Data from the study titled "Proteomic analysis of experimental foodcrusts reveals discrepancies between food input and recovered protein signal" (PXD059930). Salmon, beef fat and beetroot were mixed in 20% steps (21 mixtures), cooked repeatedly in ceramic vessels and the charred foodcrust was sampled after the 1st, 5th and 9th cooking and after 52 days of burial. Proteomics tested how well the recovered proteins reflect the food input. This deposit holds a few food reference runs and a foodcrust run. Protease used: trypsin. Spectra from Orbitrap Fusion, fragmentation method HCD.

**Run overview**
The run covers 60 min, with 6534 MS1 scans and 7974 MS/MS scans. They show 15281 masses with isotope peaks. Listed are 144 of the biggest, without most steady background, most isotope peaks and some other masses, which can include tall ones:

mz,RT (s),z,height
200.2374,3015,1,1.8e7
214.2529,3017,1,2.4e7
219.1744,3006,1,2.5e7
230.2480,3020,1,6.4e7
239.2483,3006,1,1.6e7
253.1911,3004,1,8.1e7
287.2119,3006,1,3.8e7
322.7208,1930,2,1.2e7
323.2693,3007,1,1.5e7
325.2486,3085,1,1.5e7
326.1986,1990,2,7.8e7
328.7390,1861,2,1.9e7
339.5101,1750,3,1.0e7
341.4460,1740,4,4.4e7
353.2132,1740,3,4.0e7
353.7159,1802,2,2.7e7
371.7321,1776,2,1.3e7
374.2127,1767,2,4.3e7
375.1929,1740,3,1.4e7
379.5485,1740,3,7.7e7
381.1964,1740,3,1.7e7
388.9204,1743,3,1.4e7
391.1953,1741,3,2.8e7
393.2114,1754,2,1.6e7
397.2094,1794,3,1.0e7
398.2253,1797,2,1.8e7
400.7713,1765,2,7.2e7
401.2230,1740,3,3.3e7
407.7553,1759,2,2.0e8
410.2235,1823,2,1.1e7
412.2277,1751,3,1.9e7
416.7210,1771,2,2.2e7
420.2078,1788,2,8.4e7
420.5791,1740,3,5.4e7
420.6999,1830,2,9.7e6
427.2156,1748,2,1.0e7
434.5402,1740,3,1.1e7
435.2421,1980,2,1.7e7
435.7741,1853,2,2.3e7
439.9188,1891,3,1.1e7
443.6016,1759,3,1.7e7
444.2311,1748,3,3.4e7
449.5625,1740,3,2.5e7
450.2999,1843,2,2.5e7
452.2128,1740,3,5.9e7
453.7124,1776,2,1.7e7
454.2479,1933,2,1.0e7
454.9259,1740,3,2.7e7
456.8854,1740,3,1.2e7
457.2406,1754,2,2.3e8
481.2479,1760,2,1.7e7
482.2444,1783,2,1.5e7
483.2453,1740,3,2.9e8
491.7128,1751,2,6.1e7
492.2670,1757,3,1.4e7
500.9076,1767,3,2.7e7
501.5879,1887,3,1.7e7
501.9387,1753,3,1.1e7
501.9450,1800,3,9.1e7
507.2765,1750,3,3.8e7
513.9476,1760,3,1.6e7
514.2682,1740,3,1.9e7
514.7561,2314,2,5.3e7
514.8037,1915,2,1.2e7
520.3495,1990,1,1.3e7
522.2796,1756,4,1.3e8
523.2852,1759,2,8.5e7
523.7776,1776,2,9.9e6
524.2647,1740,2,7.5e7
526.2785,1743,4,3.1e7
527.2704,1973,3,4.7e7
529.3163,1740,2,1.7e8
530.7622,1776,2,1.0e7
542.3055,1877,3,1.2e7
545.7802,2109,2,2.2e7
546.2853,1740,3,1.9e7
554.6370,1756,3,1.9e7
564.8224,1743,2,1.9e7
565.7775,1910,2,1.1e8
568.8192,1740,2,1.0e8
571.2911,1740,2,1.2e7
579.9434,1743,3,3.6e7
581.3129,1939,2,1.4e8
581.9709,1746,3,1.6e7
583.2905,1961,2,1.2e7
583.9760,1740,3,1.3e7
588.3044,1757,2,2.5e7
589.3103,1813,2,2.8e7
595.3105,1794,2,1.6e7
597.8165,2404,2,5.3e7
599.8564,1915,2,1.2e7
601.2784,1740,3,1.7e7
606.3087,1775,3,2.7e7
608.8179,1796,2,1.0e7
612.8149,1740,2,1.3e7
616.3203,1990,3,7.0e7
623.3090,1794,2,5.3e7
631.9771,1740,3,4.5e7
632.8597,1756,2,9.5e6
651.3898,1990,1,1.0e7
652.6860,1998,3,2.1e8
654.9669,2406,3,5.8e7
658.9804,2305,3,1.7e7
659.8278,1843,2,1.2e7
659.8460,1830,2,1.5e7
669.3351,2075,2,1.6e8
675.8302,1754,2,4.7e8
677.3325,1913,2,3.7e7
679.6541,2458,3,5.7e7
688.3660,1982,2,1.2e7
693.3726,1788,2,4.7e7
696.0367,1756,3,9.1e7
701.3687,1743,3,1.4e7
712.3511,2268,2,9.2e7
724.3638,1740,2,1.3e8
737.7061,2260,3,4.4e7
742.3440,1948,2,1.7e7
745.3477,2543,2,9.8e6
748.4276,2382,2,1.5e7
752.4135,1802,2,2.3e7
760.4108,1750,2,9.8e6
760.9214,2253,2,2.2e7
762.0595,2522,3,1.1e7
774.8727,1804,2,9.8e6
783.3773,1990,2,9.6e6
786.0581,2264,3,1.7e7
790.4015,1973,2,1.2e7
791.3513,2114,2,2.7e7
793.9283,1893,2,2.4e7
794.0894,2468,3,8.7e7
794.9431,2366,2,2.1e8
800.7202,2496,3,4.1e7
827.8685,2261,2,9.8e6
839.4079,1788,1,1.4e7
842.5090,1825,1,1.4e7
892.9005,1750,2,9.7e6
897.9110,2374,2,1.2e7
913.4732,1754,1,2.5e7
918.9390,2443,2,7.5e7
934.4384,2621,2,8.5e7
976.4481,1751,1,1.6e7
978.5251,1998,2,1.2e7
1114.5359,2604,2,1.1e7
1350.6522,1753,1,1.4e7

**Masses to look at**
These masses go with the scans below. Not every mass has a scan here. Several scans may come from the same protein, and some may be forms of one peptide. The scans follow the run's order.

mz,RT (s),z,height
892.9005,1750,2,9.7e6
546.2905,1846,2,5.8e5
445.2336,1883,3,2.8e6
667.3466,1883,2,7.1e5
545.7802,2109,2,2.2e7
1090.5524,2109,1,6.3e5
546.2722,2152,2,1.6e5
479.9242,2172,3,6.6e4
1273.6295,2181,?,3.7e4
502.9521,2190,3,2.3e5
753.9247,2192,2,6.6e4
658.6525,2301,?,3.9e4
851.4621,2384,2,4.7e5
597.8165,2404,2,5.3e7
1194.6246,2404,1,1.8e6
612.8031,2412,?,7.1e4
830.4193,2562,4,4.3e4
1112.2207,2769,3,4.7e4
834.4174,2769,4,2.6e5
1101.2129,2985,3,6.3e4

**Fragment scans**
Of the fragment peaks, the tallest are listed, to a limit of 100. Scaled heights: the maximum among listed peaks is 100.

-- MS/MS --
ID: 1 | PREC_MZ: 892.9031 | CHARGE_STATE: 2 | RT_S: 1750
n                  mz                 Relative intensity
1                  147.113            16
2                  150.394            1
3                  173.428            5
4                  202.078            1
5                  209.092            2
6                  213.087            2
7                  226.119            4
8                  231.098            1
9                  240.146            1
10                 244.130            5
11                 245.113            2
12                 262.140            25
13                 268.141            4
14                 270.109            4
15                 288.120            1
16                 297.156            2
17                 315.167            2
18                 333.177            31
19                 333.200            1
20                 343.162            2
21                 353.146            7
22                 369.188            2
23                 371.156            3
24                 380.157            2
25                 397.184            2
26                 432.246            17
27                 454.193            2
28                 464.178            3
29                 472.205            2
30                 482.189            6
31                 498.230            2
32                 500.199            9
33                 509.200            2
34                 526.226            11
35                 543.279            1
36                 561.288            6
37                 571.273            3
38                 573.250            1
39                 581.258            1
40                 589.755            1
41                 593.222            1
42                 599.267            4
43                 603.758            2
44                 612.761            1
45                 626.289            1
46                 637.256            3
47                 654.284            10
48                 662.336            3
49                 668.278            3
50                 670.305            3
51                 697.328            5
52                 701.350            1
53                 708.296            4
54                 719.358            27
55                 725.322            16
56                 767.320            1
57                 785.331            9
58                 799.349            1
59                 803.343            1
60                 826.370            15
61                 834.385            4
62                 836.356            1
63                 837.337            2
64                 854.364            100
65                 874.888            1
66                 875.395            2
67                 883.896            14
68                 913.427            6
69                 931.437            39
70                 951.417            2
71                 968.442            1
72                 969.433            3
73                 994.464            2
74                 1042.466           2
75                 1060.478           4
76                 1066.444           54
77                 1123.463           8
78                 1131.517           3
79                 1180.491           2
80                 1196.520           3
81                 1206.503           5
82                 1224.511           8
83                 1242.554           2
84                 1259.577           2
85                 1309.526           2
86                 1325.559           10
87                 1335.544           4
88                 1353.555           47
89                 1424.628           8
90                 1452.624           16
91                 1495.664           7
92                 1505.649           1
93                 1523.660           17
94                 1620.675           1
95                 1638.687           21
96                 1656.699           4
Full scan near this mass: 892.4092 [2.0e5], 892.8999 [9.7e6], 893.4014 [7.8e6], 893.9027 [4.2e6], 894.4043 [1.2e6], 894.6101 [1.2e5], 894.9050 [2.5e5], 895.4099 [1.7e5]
Ranking:
  (-17.03)-QREEQAEPDGTEVADK	99%
Annotation: y1 +K at 147.113 | y2 +D at 262.140 | y3 +A at 333.177 | y4 +V at 432.246 | y5 +E at 561.288 | y6 +T at 662.336 | y7 +G at 719.358 | y8 +D at 834.385 | y9 +P at 931.437 | y10 +E at 1060.478 | y11 +A at 1131.517 | y12 +Q at 1259.577 | b2 +(-17.03)-QR at 268.141 | b3 +E at 397.184 | b4 +E at 526.226 | b5 +Q at 654.284 | b6 +A at 725.322 | b7 +E at 854.364 | b8 +P at 951.417 | b9 +D at 1066.444 | b10 +G at 1123.463 | b11 +T at 1224.511 | b11^2 at 612.761 | b12 +E at 1353.555 | b13 +V at 1452.624 | b14 +A at 1523.660 | b15 +D at 1638.687 | y2-18 at 244.130 | y2-17 at 245.113 | y3-18 at 315.167 | y5-18 at 543.279 | y7-18 at 701.350 | y9-18 at 913.427 | y10-18 at 1042.466 | y12-17 at 1242.554 | b3-17 at 380.157 | b4-17 at 509.200 | b5-17 at 637.256 | b6-17 at 708.296 | b7-18 at 836.356 | b7-17 at 837.337 | b11-18 at 1206.503 | b11-18^2 at 603.758 | b12-18 at 1335.544 | b12-18^2 at 668.278 | b14-18 at 1505.649 | b15-18 at 1620.675 | a2 at 240.146 | a3 at 369.188 | a4 at 498.230 | a5 at 626.289 | a6 at 697.328 | a7 at 826.370 | a11 at 1196.520 | a12 at 1325.559 | a13 at 1424.628 | a14 at 1495.664 | p-18^2 at 883.896 | int(PD) at 213.087 | int(TE) at 231.098 | int(PDG) at 270.109 | int(GTE) at 288.120 | int(PDGT) at 371.156 | int(PDGTE) at 500.199 | int(PDGTEV) at 599.267

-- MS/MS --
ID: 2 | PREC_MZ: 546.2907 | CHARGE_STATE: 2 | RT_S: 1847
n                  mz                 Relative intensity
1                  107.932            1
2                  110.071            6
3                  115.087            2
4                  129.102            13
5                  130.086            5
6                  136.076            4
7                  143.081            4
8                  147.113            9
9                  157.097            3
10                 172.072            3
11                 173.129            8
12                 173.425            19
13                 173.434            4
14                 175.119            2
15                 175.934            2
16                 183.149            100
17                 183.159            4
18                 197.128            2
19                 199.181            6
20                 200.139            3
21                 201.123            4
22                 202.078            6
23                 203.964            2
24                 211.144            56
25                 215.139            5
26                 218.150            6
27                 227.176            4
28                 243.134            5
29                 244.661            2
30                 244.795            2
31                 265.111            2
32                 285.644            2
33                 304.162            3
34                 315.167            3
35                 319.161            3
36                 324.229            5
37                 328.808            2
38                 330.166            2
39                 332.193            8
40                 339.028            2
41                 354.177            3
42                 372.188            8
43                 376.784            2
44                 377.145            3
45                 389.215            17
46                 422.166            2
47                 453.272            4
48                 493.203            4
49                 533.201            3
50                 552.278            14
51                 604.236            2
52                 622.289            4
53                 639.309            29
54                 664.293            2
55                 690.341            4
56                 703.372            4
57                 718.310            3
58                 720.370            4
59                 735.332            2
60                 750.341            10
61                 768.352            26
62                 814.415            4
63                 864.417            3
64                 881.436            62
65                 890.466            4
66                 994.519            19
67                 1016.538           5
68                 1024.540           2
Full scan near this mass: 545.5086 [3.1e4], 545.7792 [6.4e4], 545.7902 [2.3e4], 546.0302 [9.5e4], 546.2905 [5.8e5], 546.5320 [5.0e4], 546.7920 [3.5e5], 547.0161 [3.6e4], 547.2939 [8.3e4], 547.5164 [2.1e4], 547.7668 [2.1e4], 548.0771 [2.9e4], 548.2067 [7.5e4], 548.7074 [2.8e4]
Ranking:
  PLLESYGNAK	99%
Annotation: y1 +K at 147.113 | y2 +A at 218.150 | y3 +N at 332.193 | y4 +G at 389.215 | y5 +Y at 552.278 | y6 +S at 639.309 | y7 +E at 768.352 | y8 +L at 881.436 | y9 +L at 994.519 | b2 +PL at 211.144 | b3 +L at 324.229 | b4 +E at 453.272 | b6 +SY at 703.372 | y1-18 at 129.102 | y1-17 at 130.086 | y2-18 at 200.139 | y2-17 at 201.123 | y3-17 at 315.167 | y4-17 at 372.188 | y6-17 at 622.289 | y7-18 at 750.341 | y8-17 at 864.417 | a2 at 183.149 | int(GN) at 172.072 | int(LL-28) at 199.181 | int(LE-28) at 215.139 | int(LL) at 227.176 | int(LE) at 243.134 | int(LES) at 330.166 | int(SYGN) at 422.166 | imm Y at 136.076

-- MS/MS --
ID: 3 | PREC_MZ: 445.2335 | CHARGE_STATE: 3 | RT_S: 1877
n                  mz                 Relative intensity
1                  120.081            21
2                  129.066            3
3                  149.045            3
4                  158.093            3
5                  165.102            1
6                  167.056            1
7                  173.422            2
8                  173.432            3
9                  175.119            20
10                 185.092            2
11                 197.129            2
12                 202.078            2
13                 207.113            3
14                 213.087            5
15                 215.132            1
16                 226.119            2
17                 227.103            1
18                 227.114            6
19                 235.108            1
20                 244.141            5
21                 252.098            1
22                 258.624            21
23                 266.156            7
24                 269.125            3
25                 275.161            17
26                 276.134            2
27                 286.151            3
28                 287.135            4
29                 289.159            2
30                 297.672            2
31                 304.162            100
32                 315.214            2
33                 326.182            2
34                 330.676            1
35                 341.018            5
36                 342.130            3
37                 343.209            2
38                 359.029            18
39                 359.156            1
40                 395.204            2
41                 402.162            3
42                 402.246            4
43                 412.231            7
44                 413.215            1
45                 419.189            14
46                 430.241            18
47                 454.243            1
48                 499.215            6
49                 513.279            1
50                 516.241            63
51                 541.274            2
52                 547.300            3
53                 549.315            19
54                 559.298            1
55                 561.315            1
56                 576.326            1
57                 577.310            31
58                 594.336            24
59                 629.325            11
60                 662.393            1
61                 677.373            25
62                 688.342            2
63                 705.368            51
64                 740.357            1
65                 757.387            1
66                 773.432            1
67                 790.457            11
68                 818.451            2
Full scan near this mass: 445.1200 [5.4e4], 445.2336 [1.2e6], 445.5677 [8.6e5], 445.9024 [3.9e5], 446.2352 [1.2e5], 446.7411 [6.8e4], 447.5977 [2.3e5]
Ranking:
  SRVSFQLPDER	99%
Annotation: y1 +R at 175.119 | y2 +E at 304.162 | y3 +D at 419.189 | y4 +P at 516.241 | y4^2 at 258.624 | y5 +L at 629.325 | y6 +Q at 757.387 | b2 +SR at 244.141 | b3 +V at 343.209 | b4 +S at 430.241 | b5 +F at 577.310 | b5^2 at 289.159 | b6 +Q at 705.368 | b7 +L at 818.451 | y1-17 at 158.093 | y2-18 at 286.151 | y2-17 at 287.135 | y3-17 at 402.162 | y4-17 at 499.215 | y6-17 at 740.357 | b2-17 at 227.114 | b3-17 at 326.182 | b4-18 at 412.231 | b4-17 at 413.215 | b4-17^2 at 207.113 | b5-18 at 559.298 | b6-17 at 688.342 | a3 at 315.214 | a4 at 402.246 | a5 at 549.315 | a6 at 677.373 | a7 at 790.457 | int(PD-28) at 185.092 | int(PD) at 213.087 | int(SF) at 235.108 | int(FQ) at 276.134 | int(PDE) at 342.130 | imm F at 120.081

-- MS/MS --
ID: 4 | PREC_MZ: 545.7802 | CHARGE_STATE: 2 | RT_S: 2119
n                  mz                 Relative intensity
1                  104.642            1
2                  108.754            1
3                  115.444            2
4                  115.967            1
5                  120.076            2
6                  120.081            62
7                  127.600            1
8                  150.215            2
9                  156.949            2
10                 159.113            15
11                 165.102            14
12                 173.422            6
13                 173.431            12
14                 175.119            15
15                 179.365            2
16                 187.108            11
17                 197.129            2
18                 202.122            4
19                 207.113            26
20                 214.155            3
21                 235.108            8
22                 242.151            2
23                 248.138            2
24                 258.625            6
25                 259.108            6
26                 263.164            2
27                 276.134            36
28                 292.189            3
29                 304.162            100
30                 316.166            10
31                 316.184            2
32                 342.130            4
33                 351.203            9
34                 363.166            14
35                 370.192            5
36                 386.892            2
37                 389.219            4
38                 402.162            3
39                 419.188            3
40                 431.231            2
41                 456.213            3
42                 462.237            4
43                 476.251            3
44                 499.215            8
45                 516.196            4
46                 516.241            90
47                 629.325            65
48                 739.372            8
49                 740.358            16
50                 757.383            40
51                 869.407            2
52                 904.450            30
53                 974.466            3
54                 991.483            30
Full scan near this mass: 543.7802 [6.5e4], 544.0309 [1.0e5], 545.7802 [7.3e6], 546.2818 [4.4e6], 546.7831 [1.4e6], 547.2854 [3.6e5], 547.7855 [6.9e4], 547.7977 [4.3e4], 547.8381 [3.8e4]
Compared with scan 3, the neutral mass is about 243.13 Da lighter. Recurring here: scan 3's y1, y2, y3, y4, y4^2, y5 and y6. Moved by the same mass: that scan's b4 to 187.108 (b2 here), b6 to 462.237 (b4 here).
Ranking:
  VSFQLPDER	99%
Annotation: y1 +R at 175.119 | y2 +E at 304.162 | y3 +D at 419.188 | y4 +P at 516.241 | y4^2 at 258.625 | y5 +L at 629.325 | y6 +Q at 757.383 | y7 +F at 904.450 | y8 +S at 991.483 | b2 +VS at 187.108 | b4 +FQ at 462.237 | y3-17 at 402.162 | y4-17 at 499.215 | y6-18 at 739.372 | y6-17 at 740.358 | y6-18^2 at 370.192 | y8-17 at 974.466 | b3-18 at 316.166 | a2 at 159.113 | int(SF-28) at 207.113 | int(QL-28) at 214.155 | int(SF) at 235.108 | int(QL) at 242.151 | int(FQ-28) at 248.138 | int(FQ) at 276.134 | int(PDE) at 342.130 | int(SFQ) at 363.166 | int(FQL) at 389.219 | int(SFQL) at 476.251 | imm F at 120.081

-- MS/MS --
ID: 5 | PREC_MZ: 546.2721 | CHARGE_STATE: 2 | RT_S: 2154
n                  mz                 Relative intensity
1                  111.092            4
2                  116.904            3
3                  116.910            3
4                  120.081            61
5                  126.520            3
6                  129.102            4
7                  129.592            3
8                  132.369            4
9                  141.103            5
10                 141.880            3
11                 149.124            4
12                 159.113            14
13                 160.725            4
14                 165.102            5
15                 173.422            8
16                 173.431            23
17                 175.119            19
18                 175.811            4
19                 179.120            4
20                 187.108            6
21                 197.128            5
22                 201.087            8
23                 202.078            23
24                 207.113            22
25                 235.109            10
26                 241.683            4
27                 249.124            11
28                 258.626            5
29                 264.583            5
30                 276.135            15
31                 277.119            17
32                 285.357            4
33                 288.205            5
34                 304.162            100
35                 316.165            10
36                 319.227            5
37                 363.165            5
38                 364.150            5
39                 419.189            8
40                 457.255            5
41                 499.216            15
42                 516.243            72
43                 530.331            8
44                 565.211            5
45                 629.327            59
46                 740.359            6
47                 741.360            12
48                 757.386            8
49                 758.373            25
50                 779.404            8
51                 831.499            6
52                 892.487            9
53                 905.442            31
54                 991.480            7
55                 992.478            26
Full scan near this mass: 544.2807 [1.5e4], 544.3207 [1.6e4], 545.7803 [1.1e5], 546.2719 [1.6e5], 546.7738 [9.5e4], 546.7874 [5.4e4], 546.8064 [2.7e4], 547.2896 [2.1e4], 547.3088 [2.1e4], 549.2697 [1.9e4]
Compared with scan 4, this peptide measures about 0.98 Da heavier. The peaks in common include that scan's b2, y1, y2, y3, y4, y4^2 and y5. Shifted by that mass: scan 4's y6 to 758.373, y7 to 905.442, y8 to 992.478.
Ranking:
  VSFQ(+0.98)LPDER	99%
Annotation: y1 +R at 175.119 | y2 +E at 304.162 | y3 +D at 419.189 | y4 +P at 516.243 | y4^2 at 258.626 | y5 +L at 629.327 | y6 +Q(+0.98) at 758.373 | y7 +F at 905.442 | y8 +S at 992.478 | b2 +VS at 187.108 | y4-17 at 499.216 | y6-18 at 740.359 | b3-18 at 316.165 | a2 at 159.113 | int(SF-28) at 207.113 | int(SF) at 235.109 | int(FQ(+0.98)-28) at 249.124 | int(FQ(+0.98)) at 277.119 | int(SFQ(+0.98)) at 364.150 | imm F at 120.081

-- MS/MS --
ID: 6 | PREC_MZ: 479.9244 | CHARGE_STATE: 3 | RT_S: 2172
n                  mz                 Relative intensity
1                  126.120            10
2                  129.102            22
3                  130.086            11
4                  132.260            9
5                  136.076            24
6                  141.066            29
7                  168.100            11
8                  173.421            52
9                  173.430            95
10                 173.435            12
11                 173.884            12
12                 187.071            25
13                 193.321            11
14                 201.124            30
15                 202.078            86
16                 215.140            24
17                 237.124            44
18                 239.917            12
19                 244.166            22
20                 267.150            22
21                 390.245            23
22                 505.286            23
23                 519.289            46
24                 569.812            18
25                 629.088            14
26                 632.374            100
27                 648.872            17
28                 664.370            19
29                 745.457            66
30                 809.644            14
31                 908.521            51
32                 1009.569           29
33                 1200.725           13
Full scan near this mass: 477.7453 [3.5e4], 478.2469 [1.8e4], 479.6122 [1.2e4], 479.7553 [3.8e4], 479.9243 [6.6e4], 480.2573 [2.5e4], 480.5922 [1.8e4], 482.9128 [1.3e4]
Ranking:
  ADIETYLLEKSR	99%
Annotation: y3 +KSR at 390.245 | y4 +E at 519.289 | y5 +L at 632.374 | y6 +L at 745.457 | y7 +Y at 908.521 | y8 +T at 1009.569 | y8^2 at 505.286 | y9^2 +E at 569.812 | b2 +AD at 187.071 | imm Y at 136.076

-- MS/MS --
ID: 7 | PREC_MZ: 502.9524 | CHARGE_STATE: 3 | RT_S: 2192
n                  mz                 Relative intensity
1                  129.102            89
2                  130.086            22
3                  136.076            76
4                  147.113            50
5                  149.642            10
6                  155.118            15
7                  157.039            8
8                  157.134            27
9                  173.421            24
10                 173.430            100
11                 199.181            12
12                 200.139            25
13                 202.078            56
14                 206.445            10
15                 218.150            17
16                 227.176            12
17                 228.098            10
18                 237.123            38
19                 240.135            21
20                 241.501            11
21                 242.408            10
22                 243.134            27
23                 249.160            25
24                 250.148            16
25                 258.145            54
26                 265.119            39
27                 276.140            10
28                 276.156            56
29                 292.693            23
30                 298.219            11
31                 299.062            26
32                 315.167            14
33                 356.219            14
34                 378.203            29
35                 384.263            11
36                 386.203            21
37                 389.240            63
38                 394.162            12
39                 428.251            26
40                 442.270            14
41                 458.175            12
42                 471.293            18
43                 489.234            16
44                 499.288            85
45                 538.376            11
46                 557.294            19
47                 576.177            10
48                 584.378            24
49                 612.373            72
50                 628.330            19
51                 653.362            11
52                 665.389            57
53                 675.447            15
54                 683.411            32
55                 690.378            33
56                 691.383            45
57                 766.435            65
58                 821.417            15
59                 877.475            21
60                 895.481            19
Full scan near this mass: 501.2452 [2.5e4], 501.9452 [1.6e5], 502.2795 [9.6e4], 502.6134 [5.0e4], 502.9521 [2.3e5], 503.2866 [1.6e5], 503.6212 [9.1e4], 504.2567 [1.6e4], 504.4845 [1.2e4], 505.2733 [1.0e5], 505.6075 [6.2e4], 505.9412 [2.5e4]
Ranking:
  LAKADIETYLLEK	99%
Annotation: y1 +K at 147.113 | y2 +E at 276.156 | y3 +L at 389.240 | y5 +YL at 665.389 | y6 +T at 766.435 | y7 +E at 895.481 | b4 at 384.263 | b5 +D at 499.288 | b5^2 at 250.148 | b6 +I at 612.373 | y1-18 at 129.102 | y1-17 at 130.086 | y2-18 at 258.145 | y7-18 at 877.475 | a2 at 157.134 | a5 at 471.293 | a6 at 584.378 | int(LL-28) at 199.181 | int(LL) at 227.176 | int(TY-28) at 237.123 | int(IE) at 243.134 | int(TY) at 265.119 | int(KAD) at 315.167 | int(LLE) at 356.219 | int(TYL) at 378.203 | int(AKAD) at 386.203 | int(ETY) at 394.162 | int(KADI) at 428.251 | imm Y at 136.076
Likely interfering peptide: KAEIGIAMGSGTAVAK/3 at m/z 501.95, with b2 at 200.139 | y2 at 218.150 | b4 at 442.270 | b7 at 683.411 | y8 at 690.378 | y9 at 821.417

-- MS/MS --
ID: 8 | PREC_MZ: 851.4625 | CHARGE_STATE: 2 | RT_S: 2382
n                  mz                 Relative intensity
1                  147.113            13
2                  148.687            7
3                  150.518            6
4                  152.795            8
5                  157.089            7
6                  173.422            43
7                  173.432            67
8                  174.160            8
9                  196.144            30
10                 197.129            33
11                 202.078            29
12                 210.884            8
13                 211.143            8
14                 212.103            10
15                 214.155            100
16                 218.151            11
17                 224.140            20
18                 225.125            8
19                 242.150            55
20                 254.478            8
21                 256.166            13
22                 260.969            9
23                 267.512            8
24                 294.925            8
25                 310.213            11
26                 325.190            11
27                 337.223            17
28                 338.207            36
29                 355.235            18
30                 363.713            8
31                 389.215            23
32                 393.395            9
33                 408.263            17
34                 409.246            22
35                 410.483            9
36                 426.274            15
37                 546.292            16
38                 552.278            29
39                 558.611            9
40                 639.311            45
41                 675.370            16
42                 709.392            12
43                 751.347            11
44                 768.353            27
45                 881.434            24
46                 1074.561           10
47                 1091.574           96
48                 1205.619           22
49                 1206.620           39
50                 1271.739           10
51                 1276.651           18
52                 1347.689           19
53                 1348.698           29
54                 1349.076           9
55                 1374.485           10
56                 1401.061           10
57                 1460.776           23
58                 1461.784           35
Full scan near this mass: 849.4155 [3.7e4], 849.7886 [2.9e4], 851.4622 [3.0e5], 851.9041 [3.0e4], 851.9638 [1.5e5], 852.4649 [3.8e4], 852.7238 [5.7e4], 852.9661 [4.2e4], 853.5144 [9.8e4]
Compared with scan 2, the neutral mass is about 610.34 Da heavier. The peaks in common include that scan's y1, y2, y4, y5, y6, y7 and y8.
Ranking:
  QIIAANPLLESYGNAK	99%
Annotation: y1 +K at 147.113 | y2 +A at 218.151 | y4 +GN at 389.215 | y5 +Y at 552.278 | y6 +S at 639.311 | y7 +E at 768.353 | y8 +L at 881.434 | y10 +PL at 1091.574 | y10^2 at 546.292 | y11 +N at 1205.619 | y12 +A at 1276.651 | y13 +A at 1347.689 | y14 +I at 1460.776 | b2 +QI at 242.150 | b3 +I at 355.235 | b4 +A at 426.274 | b2-18 at 224.140 | b2-17 at 225.125 | b3-18 at 337.223 | b3-17 at 338.207 | b4-18 at 408.263 | b4-17 at 409.246 | a2 at 214.155 | int(PL) at 211.143 | int(NP) at 212.103 | int(IAA) at 256.166 | int(NPL) at 325.190 | y13 isotope at 1348.698 | y14 isotope at 1461.784

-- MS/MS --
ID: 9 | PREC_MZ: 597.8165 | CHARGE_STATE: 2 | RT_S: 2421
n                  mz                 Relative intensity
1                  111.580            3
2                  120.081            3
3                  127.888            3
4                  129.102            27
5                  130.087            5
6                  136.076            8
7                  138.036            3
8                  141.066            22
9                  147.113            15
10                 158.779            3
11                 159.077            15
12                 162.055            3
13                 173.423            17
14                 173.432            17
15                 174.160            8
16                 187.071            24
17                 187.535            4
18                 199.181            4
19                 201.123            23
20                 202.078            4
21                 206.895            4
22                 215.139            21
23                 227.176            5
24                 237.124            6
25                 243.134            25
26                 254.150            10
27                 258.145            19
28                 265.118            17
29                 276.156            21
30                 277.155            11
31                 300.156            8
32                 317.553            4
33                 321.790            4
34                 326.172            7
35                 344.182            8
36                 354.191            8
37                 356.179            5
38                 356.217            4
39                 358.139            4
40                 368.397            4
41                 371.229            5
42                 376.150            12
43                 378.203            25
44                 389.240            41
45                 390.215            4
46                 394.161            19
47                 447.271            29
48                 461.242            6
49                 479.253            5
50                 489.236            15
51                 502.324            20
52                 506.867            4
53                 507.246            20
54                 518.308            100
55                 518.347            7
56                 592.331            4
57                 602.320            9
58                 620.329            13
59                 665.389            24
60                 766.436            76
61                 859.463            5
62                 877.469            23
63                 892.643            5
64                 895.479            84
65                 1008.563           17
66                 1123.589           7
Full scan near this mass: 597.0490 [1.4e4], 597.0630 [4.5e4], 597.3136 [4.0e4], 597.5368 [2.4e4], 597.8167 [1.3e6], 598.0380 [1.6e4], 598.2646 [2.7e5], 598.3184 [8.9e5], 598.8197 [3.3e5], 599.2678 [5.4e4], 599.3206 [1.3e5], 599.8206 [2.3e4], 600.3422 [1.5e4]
Against scan 6, the neutral mass is about 243.13 Da lighter. Recurring here: that scan's b2. Shifted by that mass: that scan's y3 to 147.113 (y1 here), y4 to 276.156 (y2 here), y5 to 389.240 (y3 here), y6 to 502.324 (y4 here), y7 to 665.389 (y5 here).
Ranking:
  ADIETYLLEK	99%
Annotation: y1 +K at 147.113 | y2 +E at 276.156 | y3 +L at 389.240 | y4 +L at 502.324 | y5 +Y at 665.389 | y6 +T at 766.436 | y7 +E at 895.479 | y8 +I at 1008.563 | y9 +D at 1123.589 | b2 +AD at 187.071 | b3 +I at 300.156 | y1-18 at 129.102 | y1-17 at 130.087 | y2-18 at 258.145 | y3-18 at 371.229 | y7-18 at 877.469 | a2 at 159.077 | int(LL-28) at 199.181 | int(IE-28) at 215.139 | int(LL) at 227.176 | int(TY-28) at 237.124 | int(IE) at 243.134 | int(TY) at 265.118 | int(YL) at 277.155 | int(IET-18) at 326.172 | int(IET) at 344.182 | int(LLE) at 356.217 | int(ETY-18) at 376.150 | int(TYL) at 378.203 | int(ETY) at 394.161 | int(IETY) at 507.246 | imm Y at 136.076

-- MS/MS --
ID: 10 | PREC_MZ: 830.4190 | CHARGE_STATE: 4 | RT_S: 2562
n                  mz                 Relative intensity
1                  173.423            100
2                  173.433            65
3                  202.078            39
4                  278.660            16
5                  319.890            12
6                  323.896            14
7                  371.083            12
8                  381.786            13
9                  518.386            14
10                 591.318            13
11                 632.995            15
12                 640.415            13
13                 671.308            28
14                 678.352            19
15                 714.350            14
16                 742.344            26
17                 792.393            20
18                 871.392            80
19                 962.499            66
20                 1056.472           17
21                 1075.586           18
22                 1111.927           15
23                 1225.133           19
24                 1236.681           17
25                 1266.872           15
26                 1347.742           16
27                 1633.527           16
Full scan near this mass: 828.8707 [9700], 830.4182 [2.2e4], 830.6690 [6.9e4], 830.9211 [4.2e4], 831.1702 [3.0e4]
Ranking:
  QREEQAEPDGTEVADKIAYLLGLNSAEMLK	90%
Annotation: y5 at 591.318 | y6 +S at 678.352 | y7 +N at 792.393 | y9 +GL at 962.499 | y10 +L at 1075.586 | b5 at 671.308 | b6 +A at 742.344 | b7 +E at 871.392 | a6 at 714.350

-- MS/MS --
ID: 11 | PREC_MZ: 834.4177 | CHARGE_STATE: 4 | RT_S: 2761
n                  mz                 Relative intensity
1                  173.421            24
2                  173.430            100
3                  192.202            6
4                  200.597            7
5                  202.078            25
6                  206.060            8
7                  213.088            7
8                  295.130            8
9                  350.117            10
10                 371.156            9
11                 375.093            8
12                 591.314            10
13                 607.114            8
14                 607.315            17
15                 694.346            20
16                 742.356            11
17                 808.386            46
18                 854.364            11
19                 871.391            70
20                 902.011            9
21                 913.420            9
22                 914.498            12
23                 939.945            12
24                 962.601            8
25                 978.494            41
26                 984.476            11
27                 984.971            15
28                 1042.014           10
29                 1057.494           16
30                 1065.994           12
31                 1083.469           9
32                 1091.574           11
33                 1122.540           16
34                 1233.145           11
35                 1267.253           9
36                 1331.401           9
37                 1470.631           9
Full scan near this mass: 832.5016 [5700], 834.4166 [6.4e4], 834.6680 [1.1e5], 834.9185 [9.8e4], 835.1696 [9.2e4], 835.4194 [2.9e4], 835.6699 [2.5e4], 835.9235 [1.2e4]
Relative to scan 10, this peptide measures about 15.99 Da heavier. The peaks in common include that scan's b6 and b7. Shifted by that mass: that scan's y5 to 607.315, y6 to 694.346, y7 to 808.386, y9 to 978.494, y10 to 1091.574.
Ranking:
  QREEQAEPDGTEVADKIAYLLGLNSAEM(+15.99)LK	90%
Annotation: y5 at 607.315 | y6 +S at 694.346 | y7 +N at 808.386 | y9 +GL at 978.494 | y10 +L at 1091.574 | b6 at 742.356 | b7 +E at 871.391 | b9 +PD at 1083.469 | b18^2 at 984.476 | b19^2 +Y at 1065.994 | b20^2 +L at 1122.540 | y9-64 at 914.498 | b7-17 at 854.364 | b17-18^2 at 939.945 | b19-17^2 at 1057.494 | int(PD) at 213.088 | int(PDGT) at 371.156 | b18^2 isotope at 984.971

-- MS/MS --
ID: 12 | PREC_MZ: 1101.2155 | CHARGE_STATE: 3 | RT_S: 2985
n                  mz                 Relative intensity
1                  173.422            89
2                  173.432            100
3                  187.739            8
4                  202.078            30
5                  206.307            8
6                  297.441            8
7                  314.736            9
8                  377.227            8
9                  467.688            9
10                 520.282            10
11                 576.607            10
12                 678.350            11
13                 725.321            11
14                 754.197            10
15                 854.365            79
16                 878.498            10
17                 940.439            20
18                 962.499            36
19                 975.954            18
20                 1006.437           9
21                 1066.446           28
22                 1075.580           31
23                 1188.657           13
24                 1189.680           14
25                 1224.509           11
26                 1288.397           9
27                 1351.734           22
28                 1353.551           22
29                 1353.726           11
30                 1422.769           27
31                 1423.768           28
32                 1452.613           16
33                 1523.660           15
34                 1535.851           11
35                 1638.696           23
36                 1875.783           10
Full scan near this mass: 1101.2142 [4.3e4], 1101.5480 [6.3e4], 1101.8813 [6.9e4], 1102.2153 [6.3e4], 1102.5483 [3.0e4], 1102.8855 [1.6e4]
Against scan 10, the neutral mass is about 17.02 Da lighter. Shared peaks include scan 10's y6, y9 and y10. Shifted by that mass: that scan's b6 to 725.321, b7 to 854.365.
Ranking:
  (-17.03)-QREEQAEPDGTEVADKIAYLLGLNSAEMLK	99%
Annotation: y4 at 520.282 | y6 +SA at 678.350 | y9 +GLN at 962.499 | y10 +L at 1075.580 | y11 +L at 1188.657 | y12 +Y at 1351.734 | y13 +A at 1422.769 | y14 +I at 1535.851 | b6 at 725.321 | b7 +E at 854.365 | b9 +PD at 1066.446 | b11 +GT at 1224.509 | b12 +E at 1353.551 | b13 +V at 1452.613 | b14 +A at 1523.660 | b15 +D at 1638.696 | b17^2 +KI at 940.439 | b18^2 +A at 975.954 | y13 isotope at 1423.768

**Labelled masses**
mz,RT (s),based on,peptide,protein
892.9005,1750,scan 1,(-17.03)-QREEQAEPDGTEVADK,"Myosin heavy chain, fast skeletal muscle (A0ABM3CJA1) (or a close relative)"
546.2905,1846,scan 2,PLLESYGNAK,"Myosin heavy chain, fast skeletal muscle (A0ABM3CJA1)"
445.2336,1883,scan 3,SRVSFQLPDER,"Myosin heavy chain, fast skeletal muscle (A0ABM3CJA1)"
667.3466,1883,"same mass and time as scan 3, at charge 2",SRVSFQLPDER,"Myosin heavy chain, fast skeletal muscle (A0ABM3CJA1)"
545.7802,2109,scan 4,VSFQLPDER,"Myosin heavy chain, fast skeletal muscle (A0ABM3CJA1)"
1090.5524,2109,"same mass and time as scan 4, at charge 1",VSFQLPDER,"Myosin heavy chain, fast skeletal muscle (A0ABM3CJA1)"
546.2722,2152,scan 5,VSFQ(+0.98)LPDER,"Myosin heavy chain, fast skeletal muscle (A0ABM3CJA1)"
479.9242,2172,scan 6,ADIETYLLEKSR,"Myosin heavy chain, fast skeletal muscle (A0ABM3CJA1) (or a close relative)"
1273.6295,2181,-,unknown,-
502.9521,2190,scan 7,LAKADIETYLLEK,"Myosin heavy chain, fast skeletal muscle (A0ABM3CJA1)"
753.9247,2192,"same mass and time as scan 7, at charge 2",LAKADIETYLLEK,"Myosin heavy chain, fast skeletal muscle (A0ABM3CJA1)"
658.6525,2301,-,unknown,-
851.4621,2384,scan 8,QIIAANPLLESYGNAK,"Myosin heavy chain, fast skeletal muscle (A0ABM3CJA1)"
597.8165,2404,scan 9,ADIETYLLEK,"Myosin heavy chain, fast skeletal muscle (A0ABM3CJA1) (or a close relative)"
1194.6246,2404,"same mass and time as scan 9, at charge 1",ADIETYLLEK,"Myosin heavy chain, fast skeletal muscle (A0ABM3CJA1) (or a close relative)"
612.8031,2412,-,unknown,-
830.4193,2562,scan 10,QREEQAEPDGTEVADKIAYLLGLNSAEMLK,"Myosin heavy chain, fast skeletal muscle (A0ABM3CJA1)"
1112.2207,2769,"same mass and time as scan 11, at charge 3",QREEQAEPDGTEVADKIAYLLGLNSAEM(+15.99)LK,"Myosin heavy chain, fast skeletal muscle (A0ABM3CJA1)"
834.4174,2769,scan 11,QREEQAEPDGTEVADKIAYLLGLNSAEM(+15.99)LK,"Myosin heavy chain, fast skeletal muscle (A0ABM3CJA1)"
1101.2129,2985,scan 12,(-17.03)-QREEQAEPDGTEVADKIAYLLGLNSAEMLK,"Myosin heavy chain, fast skeletal muscle (A0ABM3CJA1)"

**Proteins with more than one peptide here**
- Scans 1, 2, 3, 4, 5, 6, 7, 8, 9, 10, 11 and 12: 9 peptides of Myosin heavy chain, fast skeletal muscle (LOC106591213, A0ABM3CJA1, Salmo salar). These scans cover residues 225-240, 263-286 and 373-402 of its 1937 residues. 3 of the peptides could also come from a close relative.